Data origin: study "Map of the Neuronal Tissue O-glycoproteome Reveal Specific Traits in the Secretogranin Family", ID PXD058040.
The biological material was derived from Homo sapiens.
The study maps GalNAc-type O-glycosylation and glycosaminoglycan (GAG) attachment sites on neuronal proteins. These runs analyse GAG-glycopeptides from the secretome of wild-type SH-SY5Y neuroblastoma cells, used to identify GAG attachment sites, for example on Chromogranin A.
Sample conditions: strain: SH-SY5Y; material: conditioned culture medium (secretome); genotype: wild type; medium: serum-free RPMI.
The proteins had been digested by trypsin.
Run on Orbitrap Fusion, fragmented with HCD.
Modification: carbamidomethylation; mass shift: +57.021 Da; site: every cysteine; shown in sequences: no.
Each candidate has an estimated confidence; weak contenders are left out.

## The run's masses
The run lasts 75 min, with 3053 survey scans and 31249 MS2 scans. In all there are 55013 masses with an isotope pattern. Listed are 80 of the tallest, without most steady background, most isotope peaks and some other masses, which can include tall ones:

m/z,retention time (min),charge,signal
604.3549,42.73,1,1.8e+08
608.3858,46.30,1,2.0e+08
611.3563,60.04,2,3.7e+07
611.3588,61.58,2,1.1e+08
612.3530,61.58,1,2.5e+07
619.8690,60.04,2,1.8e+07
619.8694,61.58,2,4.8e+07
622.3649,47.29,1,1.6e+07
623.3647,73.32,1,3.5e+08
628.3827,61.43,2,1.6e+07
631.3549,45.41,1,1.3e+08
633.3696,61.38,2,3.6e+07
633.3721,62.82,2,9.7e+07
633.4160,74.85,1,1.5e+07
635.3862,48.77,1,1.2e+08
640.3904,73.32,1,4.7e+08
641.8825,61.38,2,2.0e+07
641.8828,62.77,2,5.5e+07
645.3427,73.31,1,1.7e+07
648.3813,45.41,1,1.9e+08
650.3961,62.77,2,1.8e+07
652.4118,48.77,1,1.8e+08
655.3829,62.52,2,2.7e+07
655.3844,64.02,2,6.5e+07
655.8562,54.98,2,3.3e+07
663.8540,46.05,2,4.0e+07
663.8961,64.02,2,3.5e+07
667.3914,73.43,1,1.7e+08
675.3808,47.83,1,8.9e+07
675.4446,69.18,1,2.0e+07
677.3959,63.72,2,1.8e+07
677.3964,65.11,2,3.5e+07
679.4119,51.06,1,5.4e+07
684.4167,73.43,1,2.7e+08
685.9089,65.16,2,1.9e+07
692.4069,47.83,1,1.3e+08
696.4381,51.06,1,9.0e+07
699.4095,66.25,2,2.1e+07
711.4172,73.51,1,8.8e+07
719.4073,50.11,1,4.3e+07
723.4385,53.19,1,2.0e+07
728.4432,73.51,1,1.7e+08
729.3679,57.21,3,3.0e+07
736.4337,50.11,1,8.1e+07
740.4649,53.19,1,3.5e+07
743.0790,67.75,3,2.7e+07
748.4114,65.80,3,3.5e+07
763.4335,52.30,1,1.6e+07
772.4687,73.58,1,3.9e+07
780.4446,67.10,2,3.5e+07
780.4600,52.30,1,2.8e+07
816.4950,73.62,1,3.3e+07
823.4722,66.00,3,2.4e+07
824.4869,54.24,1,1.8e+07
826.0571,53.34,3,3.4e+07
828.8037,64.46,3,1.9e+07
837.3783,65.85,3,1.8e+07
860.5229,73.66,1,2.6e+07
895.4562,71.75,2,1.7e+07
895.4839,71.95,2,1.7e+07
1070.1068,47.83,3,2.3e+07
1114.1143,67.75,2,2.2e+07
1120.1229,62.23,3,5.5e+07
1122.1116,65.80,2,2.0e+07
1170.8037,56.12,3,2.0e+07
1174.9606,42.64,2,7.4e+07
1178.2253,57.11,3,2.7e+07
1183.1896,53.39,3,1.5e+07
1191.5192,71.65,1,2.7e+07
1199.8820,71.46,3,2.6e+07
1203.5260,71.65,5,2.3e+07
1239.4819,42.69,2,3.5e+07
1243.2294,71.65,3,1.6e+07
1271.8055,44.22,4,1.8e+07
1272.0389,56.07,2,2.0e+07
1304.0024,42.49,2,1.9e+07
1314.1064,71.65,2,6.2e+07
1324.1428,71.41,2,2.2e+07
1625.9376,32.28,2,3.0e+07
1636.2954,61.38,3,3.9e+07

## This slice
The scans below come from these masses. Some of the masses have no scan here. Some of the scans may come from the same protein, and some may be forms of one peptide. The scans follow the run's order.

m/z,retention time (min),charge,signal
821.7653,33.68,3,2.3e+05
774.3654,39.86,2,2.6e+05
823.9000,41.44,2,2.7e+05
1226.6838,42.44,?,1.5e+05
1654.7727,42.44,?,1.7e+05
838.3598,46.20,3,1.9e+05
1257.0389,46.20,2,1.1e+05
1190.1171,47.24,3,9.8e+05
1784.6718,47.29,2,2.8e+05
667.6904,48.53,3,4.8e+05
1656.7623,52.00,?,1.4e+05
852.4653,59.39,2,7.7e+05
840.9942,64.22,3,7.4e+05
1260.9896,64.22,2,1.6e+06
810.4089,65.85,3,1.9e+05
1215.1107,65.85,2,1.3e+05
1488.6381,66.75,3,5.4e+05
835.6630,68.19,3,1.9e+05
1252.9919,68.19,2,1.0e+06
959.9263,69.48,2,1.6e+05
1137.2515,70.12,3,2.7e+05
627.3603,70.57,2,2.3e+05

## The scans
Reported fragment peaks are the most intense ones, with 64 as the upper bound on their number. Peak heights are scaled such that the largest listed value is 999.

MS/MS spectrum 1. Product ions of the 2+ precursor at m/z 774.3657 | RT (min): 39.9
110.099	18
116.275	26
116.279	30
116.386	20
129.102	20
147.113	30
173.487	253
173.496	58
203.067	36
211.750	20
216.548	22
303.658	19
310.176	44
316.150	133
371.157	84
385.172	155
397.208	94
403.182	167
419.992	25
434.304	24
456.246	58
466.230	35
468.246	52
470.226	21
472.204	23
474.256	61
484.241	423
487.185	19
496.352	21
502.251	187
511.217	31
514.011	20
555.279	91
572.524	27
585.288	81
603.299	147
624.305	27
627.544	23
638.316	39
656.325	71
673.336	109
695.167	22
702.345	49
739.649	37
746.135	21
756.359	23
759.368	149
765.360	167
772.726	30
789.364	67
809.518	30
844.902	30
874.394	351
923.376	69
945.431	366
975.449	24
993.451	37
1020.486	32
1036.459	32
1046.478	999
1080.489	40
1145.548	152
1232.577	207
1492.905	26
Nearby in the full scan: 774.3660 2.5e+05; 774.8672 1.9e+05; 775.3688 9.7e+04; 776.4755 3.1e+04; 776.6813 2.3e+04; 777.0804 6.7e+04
Peptide candidates:
  SDLSVTADGFSASYK	99%
Source protein: Procollagen C-endopeptidase enhancer 1 (PCOLCE, Q15113)
Peak assignments:
1046.478,y10+
484.241,b5-H2O+
945.431,y9+
874.394,y8+
1232.577,y12+
502.251,b5+
765.360,prec-H2O++
403.182,b4+
385.172,b4-H2O+
1145.548,y11+
759.368,y7+
603.299,b6+
316.150,b3+
673.336,y13++
397.208,y3+
555.279,y5+
585.288,b6-H2O+
656.325,b7-H2O+
789.364,b8+
474.256,a5+
468.246,y4+
702.345,y6+
310.176,y2+
1080.489,b11+
993.451,b10+
203.067,b2+
147.113,y1+
975.449,b10-H2O+
129.102,y1-H2O+

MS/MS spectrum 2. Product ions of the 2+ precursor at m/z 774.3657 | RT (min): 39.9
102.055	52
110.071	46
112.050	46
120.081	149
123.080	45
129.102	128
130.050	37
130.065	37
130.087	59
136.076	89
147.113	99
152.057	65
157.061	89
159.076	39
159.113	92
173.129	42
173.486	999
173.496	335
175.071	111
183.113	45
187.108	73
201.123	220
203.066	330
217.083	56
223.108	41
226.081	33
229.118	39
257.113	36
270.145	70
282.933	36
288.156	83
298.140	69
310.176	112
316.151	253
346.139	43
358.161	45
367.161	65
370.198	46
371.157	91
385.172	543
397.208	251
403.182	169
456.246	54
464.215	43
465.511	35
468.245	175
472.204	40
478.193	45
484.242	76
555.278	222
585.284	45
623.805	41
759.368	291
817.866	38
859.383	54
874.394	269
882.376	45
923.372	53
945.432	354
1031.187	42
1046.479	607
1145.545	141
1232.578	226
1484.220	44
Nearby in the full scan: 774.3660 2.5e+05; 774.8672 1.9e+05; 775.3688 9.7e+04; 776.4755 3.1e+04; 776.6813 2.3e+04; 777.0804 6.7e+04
Same precursor as scan 1 and at about the same time. Recurring here: scan 1's y4+, y5+, y7+, y8+, y9+, y10+, y11+ and y12+.
Peptide candidates:
  SDLSVTADGFSASYK	99%
Source protein: Procollagen C-endopeptidase enhancer 1 (PCOLCE, Q15113)
Peak assignments:
1046.479,y10+
385.172,b4-H2O+
945.432,y9+
203.066,b2+
759.368,y7+
874.394,y8+
316.151,b3+
397.208,y3+
1232.578,y12+
555.278,y5+
201.123,int(LS)
468.245,y4+
403.182,b4+
120.081,imm. F
1145.545,y11+
129.102,y1-H2O+
310.176,y2+
175.071,a2+
147.113,y1+
159.113,int(SV-CO)
136.076,imm. Y
288.156,a3+
484.242,b5-H2O+
187.108,int(SV)
298.140,b3-H2O+
130.087,y1-NH3+
183.113,int(LS-H2O)
585.284,b6-H2O+
464.215,y9-H2O++
173.129,int(LS-CO)
229.118,int(DL)
159.076,int(SA)

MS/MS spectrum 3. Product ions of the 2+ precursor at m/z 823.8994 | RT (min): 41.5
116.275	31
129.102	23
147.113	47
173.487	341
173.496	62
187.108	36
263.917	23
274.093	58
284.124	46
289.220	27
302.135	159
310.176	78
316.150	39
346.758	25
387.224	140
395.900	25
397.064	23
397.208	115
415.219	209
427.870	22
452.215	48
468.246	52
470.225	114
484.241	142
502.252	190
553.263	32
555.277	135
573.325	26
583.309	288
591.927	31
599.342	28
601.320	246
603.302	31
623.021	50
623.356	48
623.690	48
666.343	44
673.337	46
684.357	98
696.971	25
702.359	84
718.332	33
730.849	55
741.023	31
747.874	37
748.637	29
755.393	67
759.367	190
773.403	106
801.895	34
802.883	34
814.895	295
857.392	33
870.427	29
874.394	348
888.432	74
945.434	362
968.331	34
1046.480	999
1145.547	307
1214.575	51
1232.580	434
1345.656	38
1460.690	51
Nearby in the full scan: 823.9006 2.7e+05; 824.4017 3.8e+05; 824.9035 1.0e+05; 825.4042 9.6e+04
Relative to scan 1, this peptide measures about 99.07 Da heavier. Recurring here: that scan's y4+, y5+, y7+, y8+, y10+, y11+, y12+ and y13++. Moved by the same mass: that scan's b2+ to 302.135 (b3+ here), b3+ to 415.219 (b4+ here), b4+ to 502.252 (b5+ here), b5+ to 601.320 (b6+ here), b8+ to 888.432 (b9+ here).
Peptide candidates:
  VSDLSVTADGFSASYK	99%
Source protein: Procollagen C-endopeptidase enhancer 1 (PCOLCE, Q15113)
Peak assignments:
1046.480,y10+
1232.580,y12+
874.394,y8+
1145.547,y11+
814.895,prec-H2O++
583.309,b6-H2O+
601.320,b6+
415.219,b4+
759.367,y7+
502.252,b5+
302.135,b3+
484.241,b5-H2O+
387.224,a4+
555.277,y5+
397.208,y3+
773.403,b8+
684.357,b7-H2O+
310.176,y2+
888.432,b9+
755.393,b8-H2O+
730.849,y14++
468.246,y4+
1214.575,y12-H2O+
1460.690,y14+
147.113,y1+
284.124,b3-H2O+
673.337,y13++
316.150,int(SDL)
1345.656,y13+
187.108,b2+
870.427,b9-H2O+
573.325,a6+
129.102,y1-H2O+

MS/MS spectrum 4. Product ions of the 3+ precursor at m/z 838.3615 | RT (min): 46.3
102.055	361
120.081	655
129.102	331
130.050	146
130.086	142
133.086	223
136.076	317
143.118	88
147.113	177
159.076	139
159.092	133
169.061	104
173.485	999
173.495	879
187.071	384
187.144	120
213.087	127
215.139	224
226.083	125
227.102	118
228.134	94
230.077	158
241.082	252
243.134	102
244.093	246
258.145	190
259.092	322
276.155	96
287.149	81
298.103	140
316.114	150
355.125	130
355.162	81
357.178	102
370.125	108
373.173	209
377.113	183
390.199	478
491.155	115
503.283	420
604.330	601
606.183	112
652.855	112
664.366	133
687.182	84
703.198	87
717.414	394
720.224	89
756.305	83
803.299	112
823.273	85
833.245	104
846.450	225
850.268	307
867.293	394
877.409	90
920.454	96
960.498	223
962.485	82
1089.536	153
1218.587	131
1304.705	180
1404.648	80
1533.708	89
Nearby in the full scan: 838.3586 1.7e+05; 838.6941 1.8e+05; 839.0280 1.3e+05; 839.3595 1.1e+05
Peptide candidates:
  DNM(+15.99)NDNFLEGEEENELTLNEK	99%
Source protein: Secretogranin-1 (CHGB, P05060)
Peak assignments:
120.081,imm. F
604.330,y5+
390.199,y3+
503.283,y4+
867.293,b7+
717.414,y6+
187.071,int(EG)
102.055,imm. E
129.102,y1-H2O+
259.092,int(EE)
850.268,b7-NH3+
241.082,int(EE-H2O)
244.093,int(EN)
846.450,y7+
215.139,int(LT)
960.498,y8+
373.173,y3-NH3+
258.145,y2-H2O+
377.113,b3+
147.113,y1+
230.077,b2+
1089.536,y9+
316.114,int(EGE)
130.086,y1-NH3+
298.103,int(EGE-H2O)
159.076,int(EG-CO)
1218.587,y10+
226.083,int(EN-H2O)
187.144,int(LT-CO)
491.155,b4+
803.299,b7-CH4SO+
606.183,b5+
169.061,int(EG-H2O)
357.178,int(NEL)
243.134,int(LE)
276.155,y2+
228.134,int(LN)
720.224,b6+
703.198,b6-NH3+
1404.648,y12+

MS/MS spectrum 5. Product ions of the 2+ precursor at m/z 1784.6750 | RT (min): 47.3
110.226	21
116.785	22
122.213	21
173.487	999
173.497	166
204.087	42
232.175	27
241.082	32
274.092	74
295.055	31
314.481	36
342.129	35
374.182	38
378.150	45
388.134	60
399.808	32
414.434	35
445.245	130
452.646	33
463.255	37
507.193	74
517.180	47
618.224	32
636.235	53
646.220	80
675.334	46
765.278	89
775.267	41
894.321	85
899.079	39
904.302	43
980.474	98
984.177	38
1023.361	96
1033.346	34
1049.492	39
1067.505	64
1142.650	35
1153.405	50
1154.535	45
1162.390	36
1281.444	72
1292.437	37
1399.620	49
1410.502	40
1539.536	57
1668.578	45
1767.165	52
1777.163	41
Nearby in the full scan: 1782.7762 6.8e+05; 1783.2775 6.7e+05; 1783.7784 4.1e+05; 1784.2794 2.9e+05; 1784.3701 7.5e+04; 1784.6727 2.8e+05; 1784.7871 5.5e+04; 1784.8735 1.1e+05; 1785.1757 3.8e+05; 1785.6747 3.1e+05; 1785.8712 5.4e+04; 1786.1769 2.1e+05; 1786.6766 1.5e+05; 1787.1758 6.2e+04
Peptide candidates:
  VYSLPDGTFSSDEDEEEEEEEEEEEEEEET	99%
Source protein: Eukaryotic translation initiation factor 3 subunit D (EIF3D, O15371)
Peak assignments:
445.245,b4-H2O+
980.474,b9+
1023.361,y8+
765.278,y6+
894.321,y7+
507.193,y4+
1281.444,y10+
1067.505,b10+
388.134,int(EEE)
1539.536,y12+
636.235,y5+
517.180,int(EEEE)
675.334,b6+
378.150,y3+
1154.535,b11+
1668.578,y13+
1410.502,y11+
1049.492,b10-H2O+
463.255,b4+
618.224,y5-H2O+

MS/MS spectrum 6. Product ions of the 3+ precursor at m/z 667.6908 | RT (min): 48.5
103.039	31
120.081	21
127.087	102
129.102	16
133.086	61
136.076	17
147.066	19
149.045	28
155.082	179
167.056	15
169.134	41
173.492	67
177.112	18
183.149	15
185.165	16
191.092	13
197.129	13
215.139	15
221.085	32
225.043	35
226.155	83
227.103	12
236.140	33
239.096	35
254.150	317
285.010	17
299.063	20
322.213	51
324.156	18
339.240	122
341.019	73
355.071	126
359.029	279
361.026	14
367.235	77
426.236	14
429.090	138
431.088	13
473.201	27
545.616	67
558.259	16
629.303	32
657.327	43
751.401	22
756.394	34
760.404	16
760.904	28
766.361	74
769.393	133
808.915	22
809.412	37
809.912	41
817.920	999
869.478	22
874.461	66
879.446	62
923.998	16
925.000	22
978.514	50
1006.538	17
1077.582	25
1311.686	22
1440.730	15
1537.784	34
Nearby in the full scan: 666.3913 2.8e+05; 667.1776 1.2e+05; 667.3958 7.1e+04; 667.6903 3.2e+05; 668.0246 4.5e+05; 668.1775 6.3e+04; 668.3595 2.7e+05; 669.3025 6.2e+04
Peptide candidates:
  GPVLPPESFVVLHRPNQD	99%
Source protein: Procollagen C-endopeptidase enhancer 1 (PCOLCE, Q15113)
Peak assignments:
817.920,y14++
254.150,b3+
155.082,b2+
769.393,y13++
339.240,a4+
127.087,a2+
226.155,a3+
367.235,b4+
766.361,y6+
874.461,y15++
879.446,y7+
978.514,y8+
657.327,int(PPESFV)
809.912,y14-NH3++ M+1
169.134,int(PV-CO)
809.412,y14-NH3++
1537.784,y13+
236.140,b3-H2O+
629.303,y5+
473.201,y4+
1077.582,y9+
1311.686,y11+
808.915,y14-H2O++
120.081,imm. F
324.156,int(PPE)
923.998,y16++
558.259,int(PPESF)
1440.730,y12+
197.129,int(PV)
227.103,int(PE)

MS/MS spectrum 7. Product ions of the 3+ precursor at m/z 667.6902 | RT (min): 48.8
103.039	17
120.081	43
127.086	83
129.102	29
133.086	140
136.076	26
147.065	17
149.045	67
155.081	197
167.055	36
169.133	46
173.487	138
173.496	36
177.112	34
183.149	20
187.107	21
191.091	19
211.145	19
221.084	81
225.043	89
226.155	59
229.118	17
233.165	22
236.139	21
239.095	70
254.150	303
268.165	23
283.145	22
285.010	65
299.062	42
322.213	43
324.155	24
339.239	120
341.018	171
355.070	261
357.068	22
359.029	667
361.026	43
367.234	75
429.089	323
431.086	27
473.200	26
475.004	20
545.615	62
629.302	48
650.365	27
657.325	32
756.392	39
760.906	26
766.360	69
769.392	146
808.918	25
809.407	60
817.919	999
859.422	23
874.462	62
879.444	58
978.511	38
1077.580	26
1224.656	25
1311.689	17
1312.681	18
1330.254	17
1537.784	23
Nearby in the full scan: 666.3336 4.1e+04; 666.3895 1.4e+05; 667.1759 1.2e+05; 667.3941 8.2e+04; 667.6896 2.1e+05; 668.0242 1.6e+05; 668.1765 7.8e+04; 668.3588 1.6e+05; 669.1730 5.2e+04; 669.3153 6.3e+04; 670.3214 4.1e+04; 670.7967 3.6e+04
The same precursor as scan 6 and at about the same time. Shared peaks include that scan's y7+, y8+, y9+, y11+, y13+, y13++, y14++ and y15++.
Peptide candidates:
  GPVLPPESFVVLHRPNQD	99%
Source protein: Procollagen C-endopeptidase enhancer 1 (PCOLCE, Q15113)
Peak assignments:
817.919,y14++
254.150,b3+
155.081,b2+
769.392,y13++
339.239,a4+
127.086,a2+
367.234,b4+
766.360,y6+
874.462,y15++
809.407,y14-NH3++
226.155,a3+
879.444,y7+
629.302,y5+
120.081,imm. F
978.511,y8+
657.325,int(PPESFV)
473.200,y4+
1077.580,y9+
808.918,y14-H2O++
1224.656,y10+
324.155,int(PPE)
1537.784,y13+
236.139,b3-H2O+
183.149,int(LP-CO)
211.145,int(LP)
1312.681,y11+ M+1
1311.689,y11+

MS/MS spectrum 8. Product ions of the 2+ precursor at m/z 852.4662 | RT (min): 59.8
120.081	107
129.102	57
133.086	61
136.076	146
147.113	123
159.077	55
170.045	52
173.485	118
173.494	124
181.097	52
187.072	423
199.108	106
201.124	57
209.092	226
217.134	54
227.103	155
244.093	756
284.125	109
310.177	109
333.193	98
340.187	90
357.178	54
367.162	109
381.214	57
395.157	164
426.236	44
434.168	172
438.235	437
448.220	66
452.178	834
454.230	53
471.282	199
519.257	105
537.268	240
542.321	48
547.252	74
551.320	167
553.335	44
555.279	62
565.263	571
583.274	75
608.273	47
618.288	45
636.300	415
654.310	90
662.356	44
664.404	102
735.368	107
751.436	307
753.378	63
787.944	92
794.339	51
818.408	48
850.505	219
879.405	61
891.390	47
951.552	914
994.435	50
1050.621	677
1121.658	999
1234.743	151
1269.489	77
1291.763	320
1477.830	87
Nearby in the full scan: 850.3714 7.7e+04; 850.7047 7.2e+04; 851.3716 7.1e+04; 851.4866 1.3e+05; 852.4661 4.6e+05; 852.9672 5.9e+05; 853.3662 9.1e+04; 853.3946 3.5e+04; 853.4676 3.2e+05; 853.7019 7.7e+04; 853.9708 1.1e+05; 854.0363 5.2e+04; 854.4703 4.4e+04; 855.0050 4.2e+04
Peptide candidates:
  EPGEGLAVTVSLIGAYK	99%
Source protein: Procollagen C-endopeptidase enhancer 1 (PCOLCE, Q15113)
Peak assignments:
1121.658,y11+
951.552,y9+
452.178,b5-H2O+
244.093,int(GEG)
1050.621,y10+
565.263,b6-H2O+
438.235,y4+
187.072,int(GE)
636.300,b7-H2O+
1291.763,y13+
751.436,y7+
209.092,b2-H2O+
850.505,y8+
551.320,y5+
395.157,b4-H2O+
227.103,b2+
1234.743,y12+
136.076,imm. Y
147.113,y1+
284.125,b3+
310.177,y2+
735.368,b8-H2O+
199.108,a2+
664.404,y6+
787.944,y16++
654.310,b7+
1477.830,y15+
583.274,b6+
753.378,b8+
555.279,a6+
201.124,int(VT)
129.102,y1-H2O+
381.214,y3+
159.077,int(GE-CO)
357.178,int(GEGL)
454.230,int(PGEGL)

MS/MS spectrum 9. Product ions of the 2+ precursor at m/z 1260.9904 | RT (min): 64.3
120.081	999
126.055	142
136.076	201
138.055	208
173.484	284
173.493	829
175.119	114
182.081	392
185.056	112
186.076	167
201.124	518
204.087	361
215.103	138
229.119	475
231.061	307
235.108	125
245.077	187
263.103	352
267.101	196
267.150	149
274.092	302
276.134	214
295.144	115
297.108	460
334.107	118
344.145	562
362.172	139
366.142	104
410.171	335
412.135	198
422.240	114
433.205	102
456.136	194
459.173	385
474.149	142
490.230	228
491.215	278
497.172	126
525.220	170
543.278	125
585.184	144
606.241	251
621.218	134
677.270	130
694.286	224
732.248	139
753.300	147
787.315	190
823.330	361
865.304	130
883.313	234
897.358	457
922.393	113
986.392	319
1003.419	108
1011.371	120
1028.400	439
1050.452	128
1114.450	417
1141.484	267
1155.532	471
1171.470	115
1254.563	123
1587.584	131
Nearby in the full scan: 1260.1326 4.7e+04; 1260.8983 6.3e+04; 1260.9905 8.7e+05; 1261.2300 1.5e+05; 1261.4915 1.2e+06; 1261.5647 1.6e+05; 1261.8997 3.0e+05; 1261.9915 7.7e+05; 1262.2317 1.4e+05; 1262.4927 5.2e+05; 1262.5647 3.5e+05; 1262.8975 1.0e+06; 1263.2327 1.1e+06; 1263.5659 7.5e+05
Peptide candidates:
  VDFQGM(+15.99)EYQGGDDEFFDLDDY	99%
Source protein: Eukaryotic peptide chain release factor subunit 1 (ETF1, P62495)
Peak assignments:
120.081,imm. F
344.145,int(DLD)
297.108,y2+
1114.450,b9+
182.081,y1+
459.173,int(DLDD)
823.330,b7+
410.171,int(FFD)
986.392,b8+
491.215,int(FDLD)
490.230,b4+
694.286,b6+
136.076,imm. Y
412.135,y3+
787.315,y6+
525.220,y4+
362.172,b3+
215.103,b2+
1587.584,b14+
1050.452,b9-CH4SO+
497.172,int(GM(+15.99)EY)
334.107,int(GM(+15.99)E)
1171.470,b10+
922.393,b8-CH4SO+

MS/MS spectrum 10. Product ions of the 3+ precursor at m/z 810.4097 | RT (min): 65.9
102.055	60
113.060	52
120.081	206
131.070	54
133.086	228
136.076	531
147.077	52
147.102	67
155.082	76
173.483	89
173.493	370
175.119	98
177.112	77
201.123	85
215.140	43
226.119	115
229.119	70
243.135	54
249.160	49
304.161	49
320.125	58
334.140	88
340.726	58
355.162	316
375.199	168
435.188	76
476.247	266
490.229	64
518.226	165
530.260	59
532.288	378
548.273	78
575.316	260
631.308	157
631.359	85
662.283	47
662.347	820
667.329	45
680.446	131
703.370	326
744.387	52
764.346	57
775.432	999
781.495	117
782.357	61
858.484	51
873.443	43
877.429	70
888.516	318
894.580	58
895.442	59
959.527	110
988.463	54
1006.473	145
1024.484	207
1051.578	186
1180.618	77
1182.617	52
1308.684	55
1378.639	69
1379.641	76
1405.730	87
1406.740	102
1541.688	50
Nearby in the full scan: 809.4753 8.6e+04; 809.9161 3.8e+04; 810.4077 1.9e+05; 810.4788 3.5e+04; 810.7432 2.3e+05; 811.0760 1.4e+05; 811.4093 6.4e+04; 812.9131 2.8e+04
Peptide candidates:
  TSYTLTDLEPGAEYIISVTAER	99%
Source protein: Tenascin-R (TNR, Q92752)
Peak assignments:
775.432,y7+
662.347,y6+
136.076,imm. Y
703.370,y13++
888.516,y8+
355.162,int(EPGA)
476.247,y4+
575.316,y5+
1024.484,b9+
1051.578,y9+
375.199,y3+
518.226,int(PGAEY)
631.308,int(PGAEYI)
1006.473,b9-H2O+
226.119,int(PGA)
1406.740,y13+ M+1
175.119,y1+
334.140,b3-H2O+
1405.730,y13+
201.123,int(IS)
548.273,b5-H2O+
1180.618,y10+
435.188,b4-H2O+
1379.641,b13+ M+1
155.082,int(PG)
229.119,int(DL)
877.429,b8-H2O+
1378.639,b13+
782.357,b7+
102.055,imm. E
895.442,b8+
764.346,b7-H2O+
1308.684,y12+
243.135,int(LE)
304.161,y2+
667.329,b6+
215.140,int(TL)

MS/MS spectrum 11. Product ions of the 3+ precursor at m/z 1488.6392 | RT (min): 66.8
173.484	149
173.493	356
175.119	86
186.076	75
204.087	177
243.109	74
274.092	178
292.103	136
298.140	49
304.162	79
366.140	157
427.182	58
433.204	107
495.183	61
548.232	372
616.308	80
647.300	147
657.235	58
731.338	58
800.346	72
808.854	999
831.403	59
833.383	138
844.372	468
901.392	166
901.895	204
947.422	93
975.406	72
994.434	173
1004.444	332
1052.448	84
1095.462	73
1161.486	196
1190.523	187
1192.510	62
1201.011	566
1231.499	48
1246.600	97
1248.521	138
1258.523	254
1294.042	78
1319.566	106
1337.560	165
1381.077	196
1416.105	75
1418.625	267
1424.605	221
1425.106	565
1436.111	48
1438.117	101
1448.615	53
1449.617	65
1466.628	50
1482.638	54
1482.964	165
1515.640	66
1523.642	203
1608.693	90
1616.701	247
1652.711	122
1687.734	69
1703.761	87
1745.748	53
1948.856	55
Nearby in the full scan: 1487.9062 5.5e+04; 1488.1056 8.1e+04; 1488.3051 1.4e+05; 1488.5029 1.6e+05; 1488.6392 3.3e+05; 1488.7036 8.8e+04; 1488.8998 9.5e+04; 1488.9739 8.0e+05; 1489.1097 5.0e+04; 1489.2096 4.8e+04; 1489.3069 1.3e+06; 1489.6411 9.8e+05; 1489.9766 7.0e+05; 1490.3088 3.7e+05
Peptide candidates:
  NQPYIDDEWSGLN(+0.98)GLSSADPNSDWNAPAEEWGNWVDEER	80%
Source protein: Protein LYRIC (MTDH, Q86UE4), if the peptide is right
Peak assignments:
808.854,y13++
1201.011,y20++
844.372,y14++
548.232,y4+
1004.444,y8+
1418.625,b12+
1258.523,y21++
1616.701,y13+
901.895,y15++ M+1
1523.642,y27++
1381.077,y24++
1161.486,b9+
1190.523,y9+
994.434,y16++
901.392,y15++
1482.964,prec-NH3+++
1337.560,y23++
647.300,y5+
833.383,y6+
1248.521,b10+
433.204,y3+
1319.566,y10+
947.422,y7+
1608.693,y29++
1703.761,b15+
175.119,y1+
616.308,b5+
304.162,y2+
1294.042,y22++
243.109,b2+
1095.462,y18++
800.346,y13-NH3++
975.406,b8+
1687.734,y14+
1515.640,b13-H2O+
1449.617,y11+ M+1
427.182,int(PAEE)
731.338,b6+
1948.856,b18+
1482.638,prec-H2O+++
1448.615,y11+
298.140,int(PAE)
1231.499,b10-NH3+

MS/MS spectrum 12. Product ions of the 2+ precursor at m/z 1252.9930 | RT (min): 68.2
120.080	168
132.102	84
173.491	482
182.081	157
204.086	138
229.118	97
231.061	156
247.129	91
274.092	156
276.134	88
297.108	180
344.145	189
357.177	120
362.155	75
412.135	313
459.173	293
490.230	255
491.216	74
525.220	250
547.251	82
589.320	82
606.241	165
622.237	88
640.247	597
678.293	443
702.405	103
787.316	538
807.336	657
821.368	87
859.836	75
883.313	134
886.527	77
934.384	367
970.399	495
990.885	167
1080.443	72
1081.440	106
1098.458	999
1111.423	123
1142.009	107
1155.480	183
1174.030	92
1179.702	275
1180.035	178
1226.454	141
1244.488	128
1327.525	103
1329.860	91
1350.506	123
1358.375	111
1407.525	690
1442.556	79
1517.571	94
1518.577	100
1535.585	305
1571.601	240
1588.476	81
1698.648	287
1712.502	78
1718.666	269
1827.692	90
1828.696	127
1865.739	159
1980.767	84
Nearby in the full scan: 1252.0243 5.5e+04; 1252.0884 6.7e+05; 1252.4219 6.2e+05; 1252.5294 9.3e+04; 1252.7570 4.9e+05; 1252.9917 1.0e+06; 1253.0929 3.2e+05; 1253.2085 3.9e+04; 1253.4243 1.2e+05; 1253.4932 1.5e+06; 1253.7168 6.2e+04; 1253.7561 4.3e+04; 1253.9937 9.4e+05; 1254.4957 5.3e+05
Compared with scan 9, the neutral mass is about 15.99 Da lighter. The peaks in common include scan 9's b4+, y1+, y2+, y3+, y4+ and y6+. Shifted by that mass: that scan's b6+ to 678.293, b7+ to 807.336, b8+ to 970.399, b9+ to 1098.458, b10+ to 1155.480.
Peptide candidates:
  VDFQGMEYQGGDDEFFDLDDY	99%
Source protein: Eukaryotic peptide chain release factor subunit 1 (ETF1, P62495)
Peak assignments:
1098.458,b9+
1407.525,y12+
807.336,b7+
640.247,y5+
787.316,y6+
970.399,b8+
678.293,b6+
934.384,y7+
412.135,y3+
1535.585,y13+
459.173,int(DLDD)
1698.648,y14+
1718.666,b15+
490.230,b4+
525.220,y4+
1571.601,b14+
344.145,int(DLD)
1155.480,b10+
297.108,y2+
120.080,imm. F
1865.739,b16+
182.081,y1+
231.061,int(DD)
1244.488,prec-NH3++
1828.696,y15+ M+1
1350.506,y11+
1081.440,b9-NH3+
1327.525,b12+
1518.577,y13-H2O+ M+1
229.118,int(DL)
1517.571,y13-H2O+
1827.692,y15+
622.237,y5-H2O+
276.134,int(FQ)
1980.767,b17+
547.251,b5+
1442.556,b13+
491.216,int(FDLD)
1080.443,b9-H2O+

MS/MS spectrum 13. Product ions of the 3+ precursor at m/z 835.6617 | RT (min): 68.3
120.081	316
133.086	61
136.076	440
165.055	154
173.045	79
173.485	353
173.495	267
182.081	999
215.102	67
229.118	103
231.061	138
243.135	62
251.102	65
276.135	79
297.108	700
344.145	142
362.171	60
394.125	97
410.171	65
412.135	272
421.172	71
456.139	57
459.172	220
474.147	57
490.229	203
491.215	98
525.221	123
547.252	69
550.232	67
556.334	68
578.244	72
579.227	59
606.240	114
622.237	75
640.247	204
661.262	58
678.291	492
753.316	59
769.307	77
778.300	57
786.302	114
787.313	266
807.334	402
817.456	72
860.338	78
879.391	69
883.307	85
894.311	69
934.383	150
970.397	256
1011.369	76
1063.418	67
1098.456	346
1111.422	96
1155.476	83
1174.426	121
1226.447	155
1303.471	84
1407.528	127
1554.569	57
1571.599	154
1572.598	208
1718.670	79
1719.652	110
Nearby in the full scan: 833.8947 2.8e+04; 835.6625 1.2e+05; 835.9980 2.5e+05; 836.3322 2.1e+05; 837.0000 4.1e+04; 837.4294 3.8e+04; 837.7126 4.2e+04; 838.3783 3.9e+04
Same neutral mass as scan 12, at another charge and at about the same time. Shared peaks include scan 12's y1+, y2+, y3+, y4+, y5+, y6+, y7+ and y12+.
Peptide candidates:
  VDFQGMEYQGGDDEFFDLDDY	99%
Source protein: Eukaryotic peptide chain release factor subunit 1 (ETF1, P62495)
Peak assignments:
182.081,y1+
297.108,y2+
678.291,b6+
136.076,imm. Y
807.334,b7+
1098.456,b9+
120.081,imm. F
412.135,y3+
787.313,y6+
970.397,b8+
459.172,int(DLDD)
1572.598,b14+ M+1
640.247,y5+
490.229,b4+
1571.599,b14+
934.383,y7+
344.145,int(DLD)
231.061,int(DD)
1407.528,y12+
525.221,y4+
229.118,int(DL)
491.215,int(FDLD)
394.125,y3-H2O+
1155.476,b10+
276.135,int(FQ)
1718.670,b15+
769.307,y6-H2O+
622.237,y5-H2O+
421.172,int(EYQ)
547.252,b5+
1063.418,y8+
215.102,b2+
410.171,int(FFD)
362.171,b3+
661.262,b6-NH3+
1554.569,b14-NH3+

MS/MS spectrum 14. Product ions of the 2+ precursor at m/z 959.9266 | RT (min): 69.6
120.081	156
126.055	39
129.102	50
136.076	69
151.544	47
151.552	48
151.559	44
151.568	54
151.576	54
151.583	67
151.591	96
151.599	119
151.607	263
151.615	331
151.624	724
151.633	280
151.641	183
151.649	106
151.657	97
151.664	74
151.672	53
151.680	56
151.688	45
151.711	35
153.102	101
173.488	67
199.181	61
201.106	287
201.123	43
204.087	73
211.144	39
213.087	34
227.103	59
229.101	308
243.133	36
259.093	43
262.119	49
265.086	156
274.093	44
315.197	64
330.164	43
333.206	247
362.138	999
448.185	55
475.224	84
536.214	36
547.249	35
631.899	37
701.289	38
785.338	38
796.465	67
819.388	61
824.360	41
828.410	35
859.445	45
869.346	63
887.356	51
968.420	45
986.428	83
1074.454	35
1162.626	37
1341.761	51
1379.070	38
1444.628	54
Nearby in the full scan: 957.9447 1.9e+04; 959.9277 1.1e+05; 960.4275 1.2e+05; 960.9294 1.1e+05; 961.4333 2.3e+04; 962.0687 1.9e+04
Peptide candidates:
  EYFGGFGEVESIELPMD	90%
Source protein: Heterogeneous nuclear ribonucleoprotein D0 (HNRNPD, Q14103)
Peak assignments:
362.138,y3+
265.086,y2+
120.081,imm. F
475.224,y4+
986.428,b9+
136.076,imm. Y
869.346,b8-H2O+
1444.628,b13+
887.356,b8+
262.119,int(FGG)
968.420,b9-H2O+
330.164,int(ESI)
701.289,b6+
536.214,b5-H2O+

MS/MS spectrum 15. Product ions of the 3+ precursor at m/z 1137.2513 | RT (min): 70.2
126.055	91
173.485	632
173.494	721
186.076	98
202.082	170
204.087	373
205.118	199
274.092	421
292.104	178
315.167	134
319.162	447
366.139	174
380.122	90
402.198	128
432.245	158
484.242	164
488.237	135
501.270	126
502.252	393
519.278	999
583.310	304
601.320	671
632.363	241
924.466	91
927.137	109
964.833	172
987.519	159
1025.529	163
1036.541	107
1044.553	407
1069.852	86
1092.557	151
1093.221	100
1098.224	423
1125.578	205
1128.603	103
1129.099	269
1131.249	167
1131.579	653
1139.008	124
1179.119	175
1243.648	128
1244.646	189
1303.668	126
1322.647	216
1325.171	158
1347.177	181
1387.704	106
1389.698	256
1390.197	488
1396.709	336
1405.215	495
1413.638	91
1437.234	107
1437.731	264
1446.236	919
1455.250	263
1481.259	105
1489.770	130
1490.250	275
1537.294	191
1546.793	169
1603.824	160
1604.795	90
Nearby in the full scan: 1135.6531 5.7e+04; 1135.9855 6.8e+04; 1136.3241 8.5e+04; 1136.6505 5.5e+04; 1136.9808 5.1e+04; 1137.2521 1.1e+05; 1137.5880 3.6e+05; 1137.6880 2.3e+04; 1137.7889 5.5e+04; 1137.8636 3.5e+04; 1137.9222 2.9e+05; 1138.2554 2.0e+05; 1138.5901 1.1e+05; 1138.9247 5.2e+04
Peptide candidates:
  LDSSVVPNTVTEFTITRLNPATEYEISLNSV	99%
Source protein: Tenascin-R (TNR, Q92752)
Peak assignments:
519.278,y5+
1446.236,b26++
601.320,b6+
1131.579,prec-NH3+++
1405.215,y25++
319.162,y3+
1044.553,b19++
502.252,b5+
1396.709,y25-NH3++
583.310,b6-H2O+
1129.099,b21++ M+1
1437.731,b26-NH3++
1389.698,b13+
632.363,y6+
1322.647,y12+
205.118,y2+
1537.294,b28-H2O++
1179.119,b22++
202.082,int(NS)
1131.249,prec-H2O+++
484.242,b5-H2O+
1603.824,b15+
1325.171,b24++
432.245,y4+
315.167,int(NTV)
402.198,int(SLNS)
1243.648,b23++
501.270,y5-H2O+
1437.234,b26-H2O++
1128.603,b21++
924.466,y8+

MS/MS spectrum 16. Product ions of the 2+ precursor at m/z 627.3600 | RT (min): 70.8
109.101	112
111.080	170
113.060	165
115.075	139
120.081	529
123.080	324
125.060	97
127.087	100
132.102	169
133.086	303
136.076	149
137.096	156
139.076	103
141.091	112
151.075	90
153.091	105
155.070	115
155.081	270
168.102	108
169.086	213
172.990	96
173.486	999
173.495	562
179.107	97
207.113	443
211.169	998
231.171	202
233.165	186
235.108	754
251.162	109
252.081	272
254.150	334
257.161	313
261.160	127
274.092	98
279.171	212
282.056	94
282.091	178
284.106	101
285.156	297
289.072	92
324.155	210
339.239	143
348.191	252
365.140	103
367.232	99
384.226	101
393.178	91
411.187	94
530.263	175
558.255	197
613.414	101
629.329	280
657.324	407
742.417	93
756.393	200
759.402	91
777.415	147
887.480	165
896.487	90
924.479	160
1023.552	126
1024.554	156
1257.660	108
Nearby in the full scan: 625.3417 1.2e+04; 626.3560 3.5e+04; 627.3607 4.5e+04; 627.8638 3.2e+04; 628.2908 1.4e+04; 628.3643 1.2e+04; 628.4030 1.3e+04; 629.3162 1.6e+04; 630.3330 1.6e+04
Against scan 7, this peptide measures about 747.34 Da lighter. Shared peaks include that scan's b2+, b3+ and b4+. Shifted by that mass: scan 7's y7+ to 132.102 (y1+ here), y8+ to 231.171 (y2+ here).
Peptide candidates:
  GPVLPPESFVVL	99%
Source protein: Procollagen C-endopeptidase enhancer 1 (PCOLCE, Q15113)
Peak assignments:
120.081,imm. F
254.150,b3+
155.081,b2+
231.171,y2+
132.102,y1+
887.480,y8+
924.479,b9+
1024.554,b10+ M+1
777.415,b8+
339.239,a4+
1023.552,b10+
127.087,a2+
367.232,b4+
759.402,b8-H2O+
896.487,a9+

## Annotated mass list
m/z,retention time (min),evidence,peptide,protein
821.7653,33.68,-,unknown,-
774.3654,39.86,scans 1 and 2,SDLSVTADGFSASYK,PCOLCE
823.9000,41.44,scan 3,VSDLSVTADGFSASYK,PCOLCE
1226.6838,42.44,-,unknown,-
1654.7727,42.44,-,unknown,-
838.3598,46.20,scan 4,DNM(+15.99)NDNFLEGEEENELTLNEK,CHGB
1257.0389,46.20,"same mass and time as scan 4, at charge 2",DNM(+15.99)NDNFLEGEEENELTLNEK,CHGB
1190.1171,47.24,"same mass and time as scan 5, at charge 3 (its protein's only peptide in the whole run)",VYSLPDGTFSSDEDEEEEEEEEEEEEEEET,EIF3D (rests on one peptide)
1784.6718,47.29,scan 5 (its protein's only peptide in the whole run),VYSLPDGTFSSDEDEEEEEEEEEEEEEEET,EIF3D (rests on one peptide)
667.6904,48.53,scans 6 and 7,GPVLPPESFVVLHRPNQD,PCOLCE
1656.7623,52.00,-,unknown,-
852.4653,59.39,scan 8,EPGEGLAVTVSLIGAYK,PCOLCE
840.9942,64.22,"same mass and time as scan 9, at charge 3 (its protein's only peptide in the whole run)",VDFQGM(+15.99)EYQGGDDEFFDLDDY,ETF1 (rests on one peptide)
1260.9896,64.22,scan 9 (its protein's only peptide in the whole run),VDFQGM(+15.99)EYQGGDDEFFDLDDY,ETF1 (rests on one peptide)
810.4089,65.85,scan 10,TSYTLTDLEPGAEYIISVTAER,TNR
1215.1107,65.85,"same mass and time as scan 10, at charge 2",TSYTLTDLEPGAEYIISVTAER,TNR
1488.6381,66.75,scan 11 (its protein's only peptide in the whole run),NQPYIDDEWSGLN(+0.98)GLSSADPNSDWNAPAEEWGNWVDEER (uncertain),"MTDH, if the peptide is right (rests on one peptide)"
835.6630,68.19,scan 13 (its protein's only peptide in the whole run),VDFQGMEYQGGDDEFFDLDDY,ETF1 (rests on one peptide)
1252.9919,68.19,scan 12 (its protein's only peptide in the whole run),VDFQGMEYQGGDDEFFDLDDY,ETF1 (rests on one peptide)
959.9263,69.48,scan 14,EYFGGFGEVESIELPMD,HNRNPD
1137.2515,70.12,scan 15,LDSSVVPNTVTEFTITRLNPATEYEISLNSV,TNR
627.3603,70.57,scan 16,GPVLPPESFVVL,PCOLCE

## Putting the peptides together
- Scans 1, 2, 3, 6, 7, 8 and 16: 5 peptides of Procollagen C-endopeptidase enhancer 1 (PCOLCE, Q15113). These scans cover residues 256-271, 349-365 and 409-426 of its 449 residues.
- Scans 10 and 15: 2 peptides of Tenascin-R (TNR, Q92752). These scans cover residues 737-758 and 906-936 of its 1358 residues.